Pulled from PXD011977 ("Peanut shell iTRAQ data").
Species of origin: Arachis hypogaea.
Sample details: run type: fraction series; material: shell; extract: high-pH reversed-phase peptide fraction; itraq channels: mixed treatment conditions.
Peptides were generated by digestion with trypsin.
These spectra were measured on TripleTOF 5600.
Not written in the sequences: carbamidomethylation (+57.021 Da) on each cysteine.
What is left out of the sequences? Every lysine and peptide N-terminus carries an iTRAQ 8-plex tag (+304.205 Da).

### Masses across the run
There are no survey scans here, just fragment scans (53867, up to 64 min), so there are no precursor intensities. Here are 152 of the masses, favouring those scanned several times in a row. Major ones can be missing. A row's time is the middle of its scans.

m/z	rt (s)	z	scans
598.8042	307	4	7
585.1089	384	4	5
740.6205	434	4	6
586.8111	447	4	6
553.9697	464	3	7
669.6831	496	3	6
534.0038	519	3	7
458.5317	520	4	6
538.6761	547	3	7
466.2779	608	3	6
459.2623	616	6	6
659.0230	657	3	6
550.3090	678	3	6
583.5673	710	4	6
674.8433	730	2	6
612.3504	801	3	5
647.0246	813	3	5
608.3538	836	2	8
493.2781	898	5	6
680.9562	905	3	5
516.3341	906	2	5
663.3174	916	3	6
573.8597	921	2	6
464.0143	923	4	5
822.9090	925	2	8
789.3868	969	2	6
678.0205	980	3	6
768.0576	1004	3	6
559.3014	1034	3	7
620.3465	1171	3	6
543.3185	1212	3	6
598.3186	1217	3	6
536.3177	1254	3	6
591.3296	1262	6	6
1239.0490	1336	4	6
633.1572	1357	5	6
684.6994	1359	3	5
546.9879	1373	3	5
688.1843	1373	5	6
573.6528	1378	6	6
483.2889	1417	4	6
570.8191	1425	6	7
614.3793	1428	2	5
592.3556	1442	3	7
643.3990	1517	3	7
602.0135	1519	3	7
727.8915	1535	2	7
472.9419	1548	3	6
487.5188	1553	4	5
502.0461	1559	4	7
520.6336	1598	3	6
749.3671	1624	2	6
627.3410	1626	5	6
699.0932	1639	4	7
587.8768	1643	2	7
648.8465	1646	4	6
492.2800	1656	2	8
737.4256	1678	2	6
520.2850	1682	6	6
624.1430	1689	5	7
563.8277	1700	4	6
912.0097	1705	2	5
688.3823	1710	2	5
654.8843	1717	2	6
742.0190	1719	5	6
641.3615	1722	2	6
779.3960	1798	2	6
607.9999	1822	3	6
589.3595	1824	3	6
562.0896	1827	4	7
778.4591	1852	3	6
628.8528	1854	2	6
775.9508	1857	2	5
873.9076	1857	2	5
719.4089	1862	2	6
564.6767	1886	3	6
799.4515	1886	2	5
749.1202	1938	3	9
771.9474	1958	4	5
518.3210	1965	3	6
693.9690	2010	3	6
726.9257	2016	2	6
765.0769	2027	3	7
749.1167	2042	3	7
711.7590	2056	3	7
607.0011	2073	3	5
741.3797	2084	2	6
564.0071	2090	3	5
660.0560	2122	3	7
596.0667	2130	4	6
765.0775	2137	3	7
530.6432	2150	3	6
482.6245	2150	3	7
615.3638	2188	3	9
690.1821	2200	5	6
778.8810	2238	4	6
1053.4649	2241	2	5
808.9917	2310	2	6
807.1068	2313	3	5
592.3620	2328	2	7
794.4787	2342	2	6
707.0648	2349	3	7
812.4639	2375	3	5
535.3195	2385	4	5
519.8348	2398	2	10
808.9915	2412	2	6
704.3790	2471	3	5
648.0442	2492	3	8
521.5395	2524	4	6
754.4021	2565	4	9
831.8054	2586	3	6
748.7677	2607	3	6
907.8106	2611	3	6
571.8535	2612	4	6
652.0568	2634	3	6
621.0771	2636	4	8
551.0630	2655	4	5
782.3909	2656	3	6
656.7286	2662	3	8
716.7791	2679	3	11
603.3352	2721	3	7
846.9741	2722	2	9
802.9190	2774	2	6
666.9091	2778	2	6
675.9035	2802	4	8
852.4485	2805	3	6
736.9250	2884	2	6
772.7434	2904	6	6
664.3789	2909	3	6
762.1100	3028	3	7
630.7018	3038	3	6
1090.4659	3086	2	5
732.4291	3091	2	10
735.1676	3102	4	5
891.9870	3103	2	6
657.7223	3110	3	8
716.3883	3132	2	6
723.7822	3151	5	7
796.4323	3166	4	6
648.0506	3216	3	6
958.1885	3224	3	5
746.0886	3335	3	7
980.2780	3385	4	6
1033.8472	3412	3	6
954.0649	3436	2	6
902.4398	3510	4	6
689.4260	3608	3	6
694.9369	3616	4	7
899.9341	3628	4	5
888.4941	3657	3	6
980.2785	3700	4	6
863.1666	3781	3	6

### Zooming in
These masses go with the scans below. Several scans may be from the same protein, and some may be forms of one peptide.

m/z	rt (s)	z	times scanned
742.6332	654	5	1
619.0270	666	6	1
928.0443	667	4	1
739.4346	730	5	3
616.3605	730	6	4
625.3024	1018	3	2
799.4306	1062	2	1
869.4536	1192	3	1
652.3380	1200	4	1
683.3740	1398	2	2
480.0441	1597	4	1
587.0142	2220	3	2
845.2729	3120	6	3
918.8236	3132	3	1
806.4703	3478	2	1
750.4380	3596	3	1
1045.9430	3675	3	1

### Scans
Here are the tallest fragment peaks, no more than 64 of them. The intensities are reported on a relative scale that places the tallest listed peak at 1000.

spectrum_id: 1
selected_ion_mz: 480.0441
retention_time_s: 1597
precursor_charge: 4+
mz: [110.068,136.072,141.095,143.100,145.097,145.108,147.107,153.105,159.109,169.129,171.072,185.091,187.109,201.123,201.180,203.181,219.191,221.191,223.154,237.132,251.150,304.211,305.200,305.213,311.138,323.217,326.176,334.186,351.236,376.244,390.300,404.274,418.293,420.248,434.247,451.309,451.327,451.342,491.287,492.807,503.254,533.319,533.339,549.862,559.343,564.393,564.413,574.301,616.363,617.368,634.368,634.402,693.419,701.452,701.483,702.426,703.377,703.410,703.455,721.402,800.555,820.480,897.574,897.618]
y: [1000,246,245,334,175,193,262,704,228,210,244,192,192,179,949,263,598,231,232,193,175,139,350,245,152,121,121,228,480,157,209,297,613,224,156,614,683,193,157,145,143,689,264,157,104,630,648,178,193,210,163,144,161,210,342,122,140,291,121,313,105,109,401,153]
Match: IDTSVLSPVHLK 99%
Fragment ions: 451.327 y1 +K, 564.393 y2 +L, 701.452 y3 +H, 351.236 y3²⁺, 897.574 y5 +PV, 492.807 y6²⁺ +S, 418.293 b1 +I, 533.319 b2 +D, 634.368 b3 +T, 721.402 b4 +S, 820.480 b5 +V, 616.363 b3-H2O, 703.377 b4-H2O, 390.300 a1, 334.186 int PVH, 110.068 H immonium, 305.213 tag ion

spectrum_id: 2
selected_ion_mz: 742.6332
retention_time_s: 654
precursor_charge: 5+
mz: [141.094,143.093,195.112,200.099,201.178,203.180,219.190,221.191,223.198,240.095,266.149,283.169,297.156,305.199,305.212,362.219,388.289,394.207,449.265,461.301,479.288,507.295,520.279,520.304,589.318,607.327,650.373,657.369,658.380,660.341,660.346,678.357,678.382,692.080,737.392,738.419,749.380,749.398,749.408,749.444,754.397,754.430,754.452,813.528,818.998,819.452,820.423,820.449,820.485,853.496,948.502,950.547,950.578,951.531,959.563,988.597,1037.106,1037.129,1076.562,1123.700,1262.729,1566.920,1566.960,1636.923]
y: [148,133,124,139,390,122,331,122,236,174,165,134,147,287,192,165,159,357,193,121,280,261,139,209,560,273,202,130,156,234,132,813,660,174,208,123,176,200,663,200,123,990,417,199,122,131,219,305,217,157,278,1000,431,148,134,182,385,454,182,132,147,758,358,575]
Match: GSASAAAQQQKPPAQLPSKPVPPSQAVR 99%
Fragment ions: 657.369 y6, 754.430 y7 +P, 853.496 y8 +V, 950.547 y9 +P, 1566.920 y12 +PSK, 988.597 y16²⁺, 1037.106 y17²⁺ +P, 449.265 b2 +GS, 520.304 b3 +A, 607.327 b4 +S, 678.382 b5 +A, 749.408 b6 +A, 820.449 b7 +A, 948.502 b8 +Q, 1076.562 b9 +Q, 1636.923 b11 +QK, 951.531 b14²⁺ +PPA, 737.392 y7-NH3, 589.318 b4-H2O, 650.373 a5, 195.112 int PP, 266.149 int PPA, 297.156 int PAQ, 394.207 int PPAQ, 507.295 int PPAQL, 305.212 tag ion

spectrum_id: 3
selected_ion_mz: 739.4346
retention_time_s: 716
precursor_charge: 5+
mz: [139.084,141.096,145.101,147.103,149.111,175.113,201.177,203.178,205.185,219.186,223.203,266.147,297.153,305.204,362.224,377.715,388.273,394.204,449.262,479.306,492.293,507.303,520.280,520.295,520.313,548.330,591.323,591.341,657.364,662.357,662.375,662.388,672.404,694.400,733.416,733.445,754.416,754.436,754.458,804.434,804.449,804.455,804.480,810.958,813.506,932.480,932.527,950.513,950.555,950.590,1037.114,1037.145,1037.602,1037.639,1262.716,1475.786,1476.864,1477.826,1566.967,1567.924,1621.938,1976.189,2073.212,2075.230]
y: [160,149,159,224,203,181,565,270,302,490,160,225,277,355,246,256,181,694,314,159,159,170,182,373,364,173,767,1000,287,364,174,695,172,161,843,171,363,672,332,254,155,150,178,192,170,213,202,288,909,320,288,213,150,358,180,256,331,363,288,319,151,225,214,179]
Match: GSAAAAAQQQKPPAQLPSKPVPPSQAVR 90%
Fragment ions: 657.364 y6, 754.416 y7 +P, 377.715 y7²⁺, 950.555 y9 +PV, 1976.189 y16, 2073.212 y17 +P, 1037.114 y17²⁺, 449.262 b2 +GS, 520.295 b3 +A, 591.341 b4 +A, 662.375 b5 +A, 733.416 b6 +A, 804.449 b7 +A, 932.527 b8 +Q, 810.958 b11²⁺ +QQK, 266.147 int PPA

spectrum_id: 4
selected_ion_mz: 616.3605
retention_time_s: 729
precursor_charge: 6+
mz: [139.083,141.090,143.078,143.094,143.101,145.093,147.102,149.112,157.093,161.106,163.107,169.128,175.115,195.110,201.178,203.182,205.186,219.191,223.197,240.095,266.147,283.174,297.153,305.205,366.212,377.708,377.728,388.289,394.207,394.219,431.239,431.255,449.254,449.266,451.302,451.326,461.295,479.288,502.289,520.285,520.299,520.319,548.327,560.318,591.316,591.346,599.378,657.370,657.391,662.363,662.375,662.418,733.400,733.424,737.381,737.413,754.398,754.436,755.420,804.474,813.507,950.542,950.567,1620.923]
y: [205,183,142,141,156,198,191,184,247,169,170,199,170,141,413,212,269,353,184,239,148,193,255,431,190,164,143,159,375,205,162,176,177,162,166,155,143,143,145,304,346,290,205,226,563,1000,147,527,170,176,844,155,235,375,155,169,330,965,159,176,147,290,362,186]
The same neutral mass as scan 3, in a different charge state and at about the same time. Recurring here: that scan's b2, b3, b4, b5, b6, y6, y7²⁺ and y9.
Match: GSAAAAAQQQKPPAQLPSKPVPPSQAVR 90%
Fragment ions: 560.318 y5, 657.370 y6 +P, 377.708 y7²⁺ +P, 950.542 y9 +PV, 449.266 b2 +GS, 520.299 b3 +A, 591.346 b4 +A, 662.375 b5 +A, 733.424 b6 +A, 1620.923 b11, 737.381 y7-NH3, 431.255 b2-H2O, 502.289 b3-H2O, 394.207 int PPAQ

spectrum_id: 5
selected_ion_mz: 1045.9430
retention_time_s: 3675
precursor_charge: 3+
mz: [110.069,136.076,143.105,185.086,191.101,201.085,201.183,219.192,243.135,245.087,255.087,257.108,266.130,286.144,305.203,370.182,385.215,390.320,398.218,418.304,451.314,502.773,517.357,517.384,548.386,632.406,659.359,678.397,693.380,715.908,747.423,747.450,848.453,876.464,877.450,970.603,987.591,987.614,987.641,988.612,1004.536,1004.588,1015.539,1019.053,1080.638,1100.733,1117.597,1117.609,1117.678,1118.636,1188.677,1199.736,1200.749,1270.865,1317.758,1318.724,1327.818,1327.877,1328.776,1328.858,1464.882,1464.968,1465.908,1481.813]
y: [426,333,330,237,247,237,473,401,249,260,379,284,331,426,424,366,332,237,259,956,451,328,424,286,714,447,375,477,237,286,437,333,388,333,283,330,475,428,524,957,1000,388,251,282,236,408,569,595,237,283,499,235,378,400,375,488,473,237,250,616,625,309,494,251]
Match: LVDDEQLAELVAAHGAVIPLVGLLYGR 90%
Fragment ions: 678.397 y6, 987.591 y9 +PLV, 1199.736 y11 +VI, 1327.818 y13 +GA, 1464.882 y14 +H, 418.304 b1 +L, 517.357 b2 +V, 632.406 b3 +D, 747.423 b4 +D, 876.464 b5 +E, 1004.536 b6 +Q, 1117.609 b7 +L, 110.069 H immonium, 136.076 Y immonium

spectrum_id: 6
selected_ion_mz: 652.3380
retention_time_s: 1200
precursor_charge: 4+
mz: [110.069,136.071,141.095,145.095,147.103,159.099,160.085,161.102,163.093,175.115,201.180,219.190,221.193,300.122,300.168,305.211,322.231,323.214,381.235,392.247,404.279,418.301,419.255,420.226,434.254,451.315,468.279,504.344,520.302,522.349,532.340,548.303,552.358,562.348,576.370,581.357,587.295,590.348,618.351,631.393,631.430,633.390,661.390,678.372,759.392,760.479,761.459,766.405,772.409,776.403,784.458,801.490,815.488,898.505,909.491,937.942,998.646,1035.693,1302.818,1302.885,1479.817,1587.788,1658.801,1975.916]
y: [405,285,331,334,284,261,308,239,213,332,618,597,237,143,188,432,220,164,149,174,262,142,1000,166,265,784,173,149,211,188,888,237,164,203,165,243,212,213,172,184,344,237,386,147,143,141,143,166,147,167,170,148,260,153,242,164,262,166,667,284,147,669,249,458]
Match: NIVTSEAPTTDNEDLEELRR 90%
Fragment ions: 815.488 y6, 587.295 y9²⁺ +NED, 1587.788 y13, 1658.801 y14 +A, 937.942 y16²⁺ +SE, 1975.916 y17 +T, 419.255 b1 +N, 532.340 b2 +I, 801.490 b5-H2O, 504.344 a2, 305.211 tag ion

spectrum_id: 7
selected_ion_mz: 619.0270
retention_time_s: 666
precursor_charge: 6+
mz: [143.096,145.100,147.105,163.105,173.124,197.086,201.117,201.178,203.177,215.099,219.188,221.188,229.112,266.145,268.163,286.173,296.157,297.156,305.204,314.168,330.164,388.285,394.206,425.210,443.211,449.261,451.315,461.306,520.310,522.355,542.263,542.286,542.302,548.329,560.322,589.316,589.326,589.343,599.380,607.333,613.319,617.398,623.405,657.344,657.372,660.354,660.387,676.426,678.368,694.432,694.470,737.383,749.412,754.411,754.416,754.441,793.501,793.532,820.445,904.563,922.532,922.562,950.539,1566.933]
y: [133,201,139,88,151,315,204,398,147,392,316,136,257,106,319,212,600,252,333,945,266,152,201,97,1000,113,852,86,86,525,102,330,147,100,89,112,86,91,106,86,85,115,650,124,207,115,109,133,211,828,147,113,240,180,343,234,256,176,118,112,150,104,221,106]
The same neutral mass as scan 2, in a different charge state and at about the same time. Shared peaks include scan 2's b4, b5, b6, b7, y6, y7, y9 and y12.
Match: GSASAAAQQQKPPAQLPSKPVPPSQAVR 90%
Fragment ions: 560.322 y5, 657.372 y6 +P, 754.416 y7 +P, 950.539 y9 +PV, 1566.933 y12 +PSK, 449.261 b2 +GS, 520.310 b3 +A, 607.333 b4 +S, 678.368 b5 +A, 749.412 b6 +A, 820.445 b7 +A, 542.302 y5-H2O, 737.383 y7-NH3, 589.326 b4-H2O, 660.354 b5-H2O

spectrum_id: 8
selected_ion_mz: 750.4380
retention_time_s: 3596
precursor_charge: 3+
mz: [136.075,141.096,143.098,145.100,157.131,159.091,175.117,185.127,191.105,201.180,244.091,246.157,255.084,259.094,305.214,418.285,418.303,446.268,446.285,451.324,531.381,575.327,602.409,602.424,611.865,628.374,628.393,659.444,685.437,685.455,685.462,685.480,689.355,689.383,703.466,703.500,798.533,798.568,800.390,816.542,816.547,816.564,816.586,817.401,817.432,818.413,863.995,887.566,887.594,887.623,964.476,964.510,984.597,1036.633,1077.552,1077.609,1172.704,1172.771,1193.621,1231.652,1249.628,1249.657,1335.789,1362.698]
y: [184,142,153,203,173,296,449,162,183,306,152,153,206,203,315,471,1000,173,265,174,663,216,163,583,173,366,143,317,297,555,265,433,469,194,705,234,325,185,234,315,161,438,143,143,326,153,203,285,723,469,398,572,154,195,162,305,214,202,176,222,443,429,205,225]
Match: LLATLALGDLFQNESLAR 99%
Fragment ions: 175.117 y1 +R, 246.157 y2 +A, 446.268 y4 +SL, 689.355 y6 +NE, 817.401 y7 +Q, 964.476 y8 +F, 1077.552 y9 +L, 1249.628 y11 +GD, 1362.698 y12 +L, 418.303 b1 +L, 531.381 b2 +L, 602.424 b3 +A, 703.466 b4 +T, 816.547 b5 +L, 887.594 b6 +A, 1172.704 b9 +LGD, 800.390 y7-NH3, 685.455 b4-H2O, 798.533 b5-H2O, 185.127 int LA, 244.091 int NE, 305.214 tag ion

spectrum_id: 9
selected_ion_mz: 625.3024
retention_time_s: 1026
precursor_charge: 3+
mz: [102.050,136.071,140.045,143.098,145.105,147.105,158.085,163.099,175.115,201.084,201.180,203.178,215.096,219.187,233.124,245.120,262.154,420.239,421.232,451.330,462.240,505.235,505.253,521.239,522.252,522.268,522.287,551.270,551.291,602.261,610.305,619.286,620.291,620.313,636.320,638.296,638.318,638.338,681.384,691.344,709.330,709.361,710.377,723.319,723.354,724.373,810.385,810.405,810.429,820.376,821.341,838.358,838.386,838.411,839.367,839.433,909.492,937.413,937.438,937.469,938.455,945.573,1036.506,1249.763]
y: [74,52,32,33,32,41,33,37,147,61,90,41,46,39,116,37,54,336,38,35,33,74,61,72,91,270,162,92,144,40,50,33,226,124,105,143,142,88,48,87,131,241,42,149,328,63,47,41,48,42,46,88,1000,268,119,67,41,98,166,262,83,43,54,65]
Match: DMSAEVVDSNPYSR 99%
Fragment ions: 262.154 y2 +SR, 522.268 y4 +PY, 636.320 y5 +N, 723.354 y6 +S, 838.358 y7 +D, 937.438 y8 +V, 1036.506 y9 +V, 420.239 b1 +D, 551.270 b2 +M, 638.318 b3 +S, 709.361 b4 +A, 838.386 b5 +E, 937.469 b6 +V, 245.120 y2-NH3, 505.235 y4-NH3, 821.341 y7-NH3, 620.291 b3-H2O, 691.344 b4-H2O, 820.376 b5-H2O, 610.305 a3, 619.286 parent-H2O³⁺

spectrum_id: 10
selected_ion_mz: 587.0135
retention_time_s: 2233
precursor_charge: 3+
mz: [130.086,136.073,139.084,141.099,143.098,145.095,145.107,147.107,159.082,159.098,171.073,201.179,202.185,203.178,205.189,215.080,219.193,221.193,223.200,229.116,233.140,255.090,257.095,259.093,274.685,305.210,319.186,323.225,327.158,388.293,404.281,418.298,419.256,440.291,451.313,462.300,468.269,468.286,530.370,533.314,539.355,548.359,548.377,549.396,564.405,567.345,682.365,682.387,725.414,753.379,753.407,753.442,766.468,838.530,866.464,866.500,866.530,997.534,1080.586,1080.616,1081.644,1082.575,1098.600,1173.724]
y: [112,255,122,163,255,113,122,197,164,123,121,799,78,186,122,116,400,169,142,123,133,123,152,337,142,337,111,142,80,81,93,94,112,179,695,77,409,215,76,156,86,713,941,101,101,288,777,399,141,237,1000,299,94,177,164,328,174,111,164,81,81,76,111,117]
Match: YVDAIMTIPK 99%
Fragment ions: 451.313 y1 +K, 548.377 y2 +P, 274.685 y2²⁺, 468.269 b1 +Y, 567.345 b2 +V, 682.365 b3 +D, 753.407 b4 +A, 866.500 b5 +I, 997.534 b6 +M, 1098.600 b7 +T, 1080.586 b7-H2O, 539.355 a2, 725.414 a4, 136.073 Y immonium

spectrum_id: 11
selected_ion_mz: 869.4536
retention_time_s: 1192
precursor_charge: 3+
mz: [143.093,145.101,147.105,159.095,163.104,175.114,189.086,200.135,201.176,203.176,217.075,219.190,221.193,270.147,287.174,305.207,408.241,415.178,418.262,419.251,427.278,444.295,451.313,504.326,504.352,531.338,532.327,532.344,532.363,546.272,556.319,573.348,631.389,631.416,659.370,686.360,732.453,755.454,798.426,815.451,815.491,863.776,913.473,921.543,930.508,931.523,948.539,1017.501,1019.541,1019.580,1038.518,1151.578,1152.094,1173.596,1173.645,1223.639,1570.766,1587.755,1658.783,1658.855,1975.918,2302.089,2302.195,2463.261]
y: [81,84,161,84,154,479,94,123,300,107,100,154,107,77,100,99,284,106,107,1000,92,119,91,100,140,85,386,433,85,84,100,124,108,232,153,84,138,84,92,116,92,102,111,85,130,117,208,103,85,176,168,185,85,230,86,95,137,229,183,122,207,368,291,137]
Same neutral mass as scan 6, in a different charge state and at about the same time. The peaks in common include that scan's b1, b2, y13, y14 and y17.
Match: NIVTSEAPTTDNEDLEELRR 99%
Fragment ions: 444.295 y3 +LRR, 573.348 y4 +E, 287.174 y4²⁺, 408.241 y6²⁺ +LE, 930.508 y7 +D, 1173.596 y9 +NE, 1587.755 y13, 1658.783 y14 +A, 1975.918 y17 +TSE, 419.251 b1 +N, 532.344 b2 +I, 631.416 b3 +V, 732.453 b4 +T, 948.539 b6 +SE, 1019.580 b7 +A, 427.278 y3-NH3, 556.319 y4-NH3, 913.473 y7-NH3, 504.352 a2, 863.776 parent-NH3³⁺, 189.086 int TS, 270.147 int APT

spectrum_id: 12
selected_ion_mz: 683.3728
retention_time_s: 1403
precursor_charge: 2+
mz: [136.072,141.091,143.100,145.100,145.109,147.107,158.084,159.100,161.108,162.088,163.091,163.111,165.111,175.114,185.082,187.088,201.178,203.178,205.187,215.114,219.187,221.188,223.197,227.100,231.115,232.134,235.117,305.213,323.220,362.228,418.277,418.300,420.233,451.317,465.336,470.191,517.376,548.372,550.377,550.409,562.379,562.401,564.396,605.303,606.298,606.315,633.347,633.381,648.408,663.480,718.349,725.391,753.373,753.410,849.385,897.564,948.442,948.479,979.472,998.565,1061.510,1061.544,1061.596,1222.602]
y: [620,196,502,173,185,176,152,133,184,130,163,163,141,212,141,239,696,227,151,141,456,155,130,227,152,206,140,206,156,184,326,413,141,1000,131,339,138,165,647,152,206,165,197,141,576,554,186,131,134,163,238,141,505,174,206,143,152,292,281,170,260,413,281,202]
Match: LVMVEEEGR 90%
Fragment ions: 718.349 y6, 849.385 y7 +M, 948.442 y8 +V, 418.300 b1 +L, 517.376 b2 +V, 648.408 b3 +M, 215.114 y2-NH3, 305.213 tag ion

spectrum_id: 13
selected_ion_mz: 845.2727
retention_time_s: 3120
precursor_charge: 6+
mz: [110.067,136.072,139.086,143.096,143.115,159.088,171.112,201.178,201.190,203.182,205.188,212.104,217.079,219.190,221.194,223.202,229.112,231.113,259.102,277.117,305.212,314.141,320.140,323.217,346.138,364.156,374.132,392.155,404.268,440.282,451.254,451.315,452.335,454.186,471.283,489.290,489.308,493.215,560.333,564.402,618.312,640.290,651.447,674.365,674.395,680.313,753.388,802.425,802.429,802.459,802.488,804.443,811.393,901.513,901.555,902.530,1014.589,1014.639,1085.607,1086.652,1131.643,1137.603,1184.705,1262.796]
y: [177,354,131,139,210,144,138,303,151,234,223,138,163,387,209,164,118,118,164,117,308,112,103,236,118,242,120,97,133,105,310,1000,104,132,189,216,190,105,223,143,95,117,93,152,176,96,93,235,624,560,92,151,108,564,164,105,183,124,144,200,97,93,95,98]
Match: unknown

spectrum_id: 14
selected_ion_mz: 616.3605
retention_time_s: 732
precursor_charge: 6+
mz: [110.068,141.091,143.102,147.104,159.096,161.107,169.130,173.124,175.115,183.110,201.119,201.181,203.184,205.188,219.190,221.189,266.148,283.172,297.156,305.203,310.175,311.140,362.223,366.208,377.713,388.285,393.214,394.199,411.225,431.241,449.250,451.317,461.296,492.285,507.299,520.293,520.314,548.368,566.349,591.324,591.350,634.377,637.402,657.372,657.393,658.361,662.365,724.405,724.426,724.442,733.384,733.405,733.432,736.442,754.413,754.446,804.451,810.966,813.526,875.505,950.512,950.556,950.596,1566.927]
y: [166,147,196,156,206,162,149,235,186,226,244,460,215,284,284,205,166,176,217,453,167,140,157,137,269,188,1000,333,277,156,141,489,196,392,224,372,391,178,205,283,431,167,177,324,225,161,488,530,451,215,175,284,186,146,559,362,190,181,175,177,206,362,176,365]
The same precursor as scan 4 and at about the same time. The peaks in common include scan 4's b3, b4, b5, y6, y7²⁺ and y9.
Match: GSAAAAAQQQKPPAQLPSKPVPPSQAVR 90%
Fragment ions: 657.372 y6, 754.413 y7 +P, 377.713 y7²⁺, 950.556 y9 +PV, 1566.927 y12 +PSK, 520.293 b3 +GSA, 591.350 b4 +A, 662.365 b5 +A, 733.405 b6 +A, 804.451 b7 +A, 810.966 b11²⁺, 266.148 int PPA, 297.156 int PAQ

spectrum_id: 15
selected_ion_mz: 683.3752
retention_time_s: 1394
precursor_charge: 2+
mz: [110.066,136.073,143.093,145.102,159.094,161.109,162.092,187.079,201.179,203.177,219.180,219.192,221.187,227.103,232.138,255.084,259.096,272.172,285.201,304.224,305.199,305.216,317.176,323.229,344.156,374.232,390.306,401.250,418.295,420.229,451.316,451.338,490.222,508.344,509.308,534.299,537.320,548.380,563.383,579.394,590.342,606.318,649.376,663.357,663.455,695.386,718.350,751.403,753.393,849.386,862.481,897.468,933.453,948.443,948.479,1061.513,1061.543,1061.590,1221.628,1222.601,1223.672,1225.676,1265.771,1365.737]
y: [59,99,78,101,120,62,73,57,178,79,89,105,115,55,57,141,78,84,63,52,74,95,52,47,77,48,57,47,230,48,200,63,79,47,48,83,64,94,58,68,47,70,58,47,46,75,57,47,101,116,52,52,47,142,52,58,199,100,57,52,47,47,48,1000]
The same precursor as scan 12 and at about the same time. Shared peaks include scan 12's b1, y6, y7 and y8.
Match: LVMVEEEGR 90%
Fragment ions: 232.138 y2 +GR, 490.222 y4 +EE, 718.350 y6 +VE, 849.386 y7 +M, 948.443 y8 +V, 418.295 b1 +L, 344.156 y3-NH3, 390.306 a1, 1365.737 parent

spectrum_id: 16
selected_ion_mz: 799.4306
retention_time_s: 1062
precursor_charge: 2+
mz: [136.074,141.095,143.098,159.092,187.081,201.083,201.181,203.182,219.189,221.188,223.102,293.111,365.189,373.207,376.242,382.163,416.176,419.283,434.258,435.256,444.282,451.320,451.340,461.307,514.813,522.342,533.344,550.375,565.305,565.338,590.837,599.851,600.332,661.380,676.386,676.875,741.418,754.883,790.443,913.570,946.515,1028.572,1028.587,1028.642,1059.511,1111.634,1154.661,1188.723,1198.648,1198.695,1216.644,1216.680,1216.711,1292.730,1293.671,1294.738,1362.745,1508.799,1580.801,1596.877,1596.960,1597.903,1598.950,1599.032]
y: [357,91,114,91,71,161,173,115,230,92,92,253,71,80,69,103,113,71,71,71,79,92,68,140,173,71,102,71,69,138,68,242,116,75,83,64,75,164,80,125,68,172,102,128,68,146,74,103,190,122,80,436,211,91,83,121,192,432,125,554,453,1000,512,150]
Match: RPLLEDTSYEA 98%
Fragment ions: 382.163 y3 +YEA, 461.307 b1 +R, 913.570 b5, 1028.587 b6 +D, 514.813 b6²⁺, 565.338 b7²⁺ +T, 1216.680 b8 +S, 1508.799 b10 +YE, 1111.634 b7-H2O, 1198.695 b8-H2O, 599.851 b8-H2O²⁺, 600.332 b8-NH3²⁺, 1362.745 b9-NH3, 136.074 Y immonium

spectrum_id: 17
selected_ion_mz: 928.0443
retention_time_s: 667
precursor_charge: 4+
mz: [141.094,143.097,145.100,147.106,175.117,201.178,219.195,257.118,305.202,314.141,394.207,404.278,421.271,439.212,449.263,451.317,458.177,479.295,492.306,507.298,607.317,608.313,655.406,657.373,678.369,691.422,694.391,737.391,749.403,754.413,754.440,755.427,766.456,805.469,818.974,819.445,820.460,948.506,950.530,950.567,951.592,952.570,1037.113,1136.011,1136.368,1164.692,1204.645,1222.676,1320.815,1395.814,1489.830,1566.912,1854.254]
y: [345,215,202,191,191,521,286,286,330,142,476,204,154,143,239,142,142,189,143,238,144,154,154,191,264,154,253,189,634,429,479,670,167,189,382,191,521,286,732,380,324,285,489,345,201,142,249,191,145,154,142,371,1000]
The same neutral mass as scan 2, at another charge and at about the same time. Shared peaks include scan 2's b6, b7, b8, y6, y7, y9, y12 and y17²⁺.
Match: GSASAAAQQQKPPAQLPSKPVPPSQAVR 90%
Fragment ions: 175.117 y1 +R, 657.373 y6, 754.413 y7 +P, 950.530 y9 +PV, 1566.912 y12 +PSK, 1037.113 y17²⁺, 449.263 b2 +GS, 678.369 b5 +ASA, 749.403 b6 +A, 820.460 b7 +A, 948.506 b8 +Q, 1204.645 b10 +QQ, 818.974 b11²⁺ +K, 737.391 y7-NH3, 421.271 a2, 492.306 a3, 394.207 int PPAQ

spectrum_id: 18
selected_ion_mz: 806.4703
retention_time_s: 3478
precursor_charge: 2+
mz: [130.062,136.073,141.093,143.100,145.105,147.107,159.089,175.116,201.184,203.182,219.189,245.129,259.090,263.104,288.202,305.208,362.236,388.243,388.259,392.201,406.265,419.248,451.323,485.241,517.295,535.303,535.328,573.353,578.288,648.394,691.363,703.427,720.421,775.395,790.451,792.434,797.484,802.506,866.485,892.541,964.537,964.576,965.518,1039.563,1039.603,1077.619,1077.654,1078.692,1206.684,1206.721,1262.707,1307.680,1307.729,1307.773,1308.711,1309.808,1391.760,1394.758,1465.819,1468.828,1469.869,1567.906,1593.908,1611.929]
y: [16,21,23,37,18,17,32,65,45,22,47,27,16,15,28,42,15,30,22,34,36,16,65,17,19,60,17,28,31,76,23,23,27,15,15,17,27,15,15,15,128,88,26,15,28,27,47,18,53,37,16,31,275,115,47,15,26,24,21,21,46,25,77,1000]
Match: TELPFFWVLR 99%
Fragment ions: 175.116 y1 +R, 288.202 y2 +L, 573.353 y4 +WV, 720.421 y5 +F, 964.537 y7 +PF, 1077.619 y8 +L, 1206.684 y9 +E, 406.265 b1 +T, 535.303 b2 +E, 648.394 b3 +L, 1039.563 b6 +PFF, 517.295 b2-H2O, 1611.929 parent, 159.089 W immonium

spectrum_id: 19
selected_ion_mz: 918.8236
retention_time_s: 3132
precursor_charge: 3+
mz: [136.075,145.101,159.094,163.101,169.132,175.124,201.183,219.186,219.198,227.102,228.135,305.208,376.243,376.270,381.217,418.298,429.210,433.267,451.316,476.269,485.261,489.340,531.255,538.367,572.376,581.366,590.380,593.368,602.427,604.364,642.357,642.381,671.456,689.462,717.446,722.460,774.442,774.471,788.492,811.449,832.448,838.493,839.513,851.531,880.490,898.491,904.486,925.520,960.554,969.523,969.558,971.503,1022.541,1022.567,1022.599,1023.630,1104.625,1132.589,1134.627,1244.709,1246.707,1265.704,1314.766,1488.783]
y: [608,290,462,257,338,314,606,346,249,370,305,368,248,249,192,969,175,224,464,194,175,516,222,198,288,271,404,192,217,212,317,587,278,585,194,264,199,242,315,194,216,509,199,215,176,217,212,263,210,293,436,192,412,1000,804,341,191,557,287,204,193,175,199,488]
Match: LYTESAYLNEMLPSPVPEIQR 99%
Fragment ions: 642.357 y5, 838.493 y7 +PV, 925.520 y8 +S, 1022.567 y9 +P, 418.298 b1 +L, 581.366 b2 +Y, 811.449 b4 +TE, 898.491 b5 +S, 969.523 b6 +A, 1132.589 b7 +Y, 381.217 int PSPV, 136.075 Y immonium

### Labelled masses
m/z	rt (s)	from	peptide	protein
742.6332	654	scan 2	GSASAAAQQQKPPAQLPSKPVPPSQAVR	Hyaluronan/mRNA-binding protein domain-containing protein (A0A444XDN9)
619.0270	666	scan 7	GSASAAAQQQKPPAQLPSKPVPPSQAVR	Hyaluronan/mRNA-binding protein domain-containing protein (A0A444XDN9)
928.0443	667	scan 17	GSASAAAQQQKPPAQLPSKPVPPSQAVR	Hyaluronan/mRNA-binding protein domain-containing protein (A0A444XDN9)
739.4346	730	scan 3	GSAAAAAQQQKPPAQLPSKPVPPSQAVR	a variant or close relative of Hyaluronan/mRNA-binding protein domain-containing protein (A0A444XDN9)
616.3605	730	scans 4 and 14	GSAAAAAQQQKPPAQLPSKPVPPSQAVR	a variant or close relative of Hyaluronan/mRNA-binding protein domain-containing protein (A0A444XDN9)
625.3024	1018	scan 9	DMSAEVVDSNPYSR	Ubiquitin-like modifier-activating enzyme 5 (A0A444XBY6)
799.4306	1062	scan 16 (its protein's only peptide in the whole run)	RPLLEDTSYEA	Major facilitator superfamily (MFS) profile domain-containing protein (A0A444WVW0) (rests on one peptide)
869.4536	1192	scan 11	NIVTSEAPTTDNEDLEELRR	Ubiquitin-like modifier-activating enzyme 5 (A0A444XBY6)
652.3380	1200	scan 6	NIVTSEAPTTDNEDLEELRR	Ubiquitin-like modifier-activating enzyme 5 (A0A444XBY6)
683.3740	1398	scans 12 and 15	LVMVEEEGR	Glycosyltransferase (A0A444ZVQ8)
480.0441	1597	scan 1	IDTSVLSPVHLK	Carbohydrate-binding-like fold protein (A0A445CMQ2)
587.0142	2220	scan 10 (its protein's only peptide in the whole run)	YVDAIMTIPK	UDP-arabinopyranose mutase (A0A445DB36) (rests on one peptide)
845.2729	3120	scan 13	unknown	-
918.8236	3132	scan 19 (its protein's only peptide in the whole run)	LYTESAYLNEMLPSPVPEIQR	DEAH RNA helicase homolog PRP2 (A0A445CK13) (rests on one peptide)
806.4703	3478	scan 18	TELPFFWVLR	Glycosyltransferase (A0A444ZVQ8)
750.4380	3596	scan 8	LLATLALGDLFQNESLAR	C2 domain-containing protein (A0A444X1A4)
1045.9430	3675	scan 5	LVDDEQLAELVAAHGAVIPLVGLLYGR	C2 domain-containing protein (A0A444X1A4)

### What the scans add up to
- Scans 2, 3, 4, 7, 14 and 17: 2 peptides of Hyaluronan/mRNA-binding protein domain-containing protein (Ahy_B09g095376, A0A444XDN9) or of its close relatives.
- Scans 5 and 8: 2 peptides of C2 domain-containing protein (Ahy_B10g102136, A0A444X1A4). These scans cover residues 1437-1463 and 1803-1820 of its 2152 residues.
- Scans 6, 9 and 11: 2 peptides of Ubiquitin-like modifier-activating enzyme 5 (Ahy_B09g094609, A0A444XBY6). These scans cover residues 54-67 and 400-419 of its 427 residues.
- Scans 12, 15 and 18: 2 peptides of Glycosyltransferase (Ahy_B03g062857, A0A444ZVQ8). These scans cover residues 306-315 and 425-433 of its 466 residues.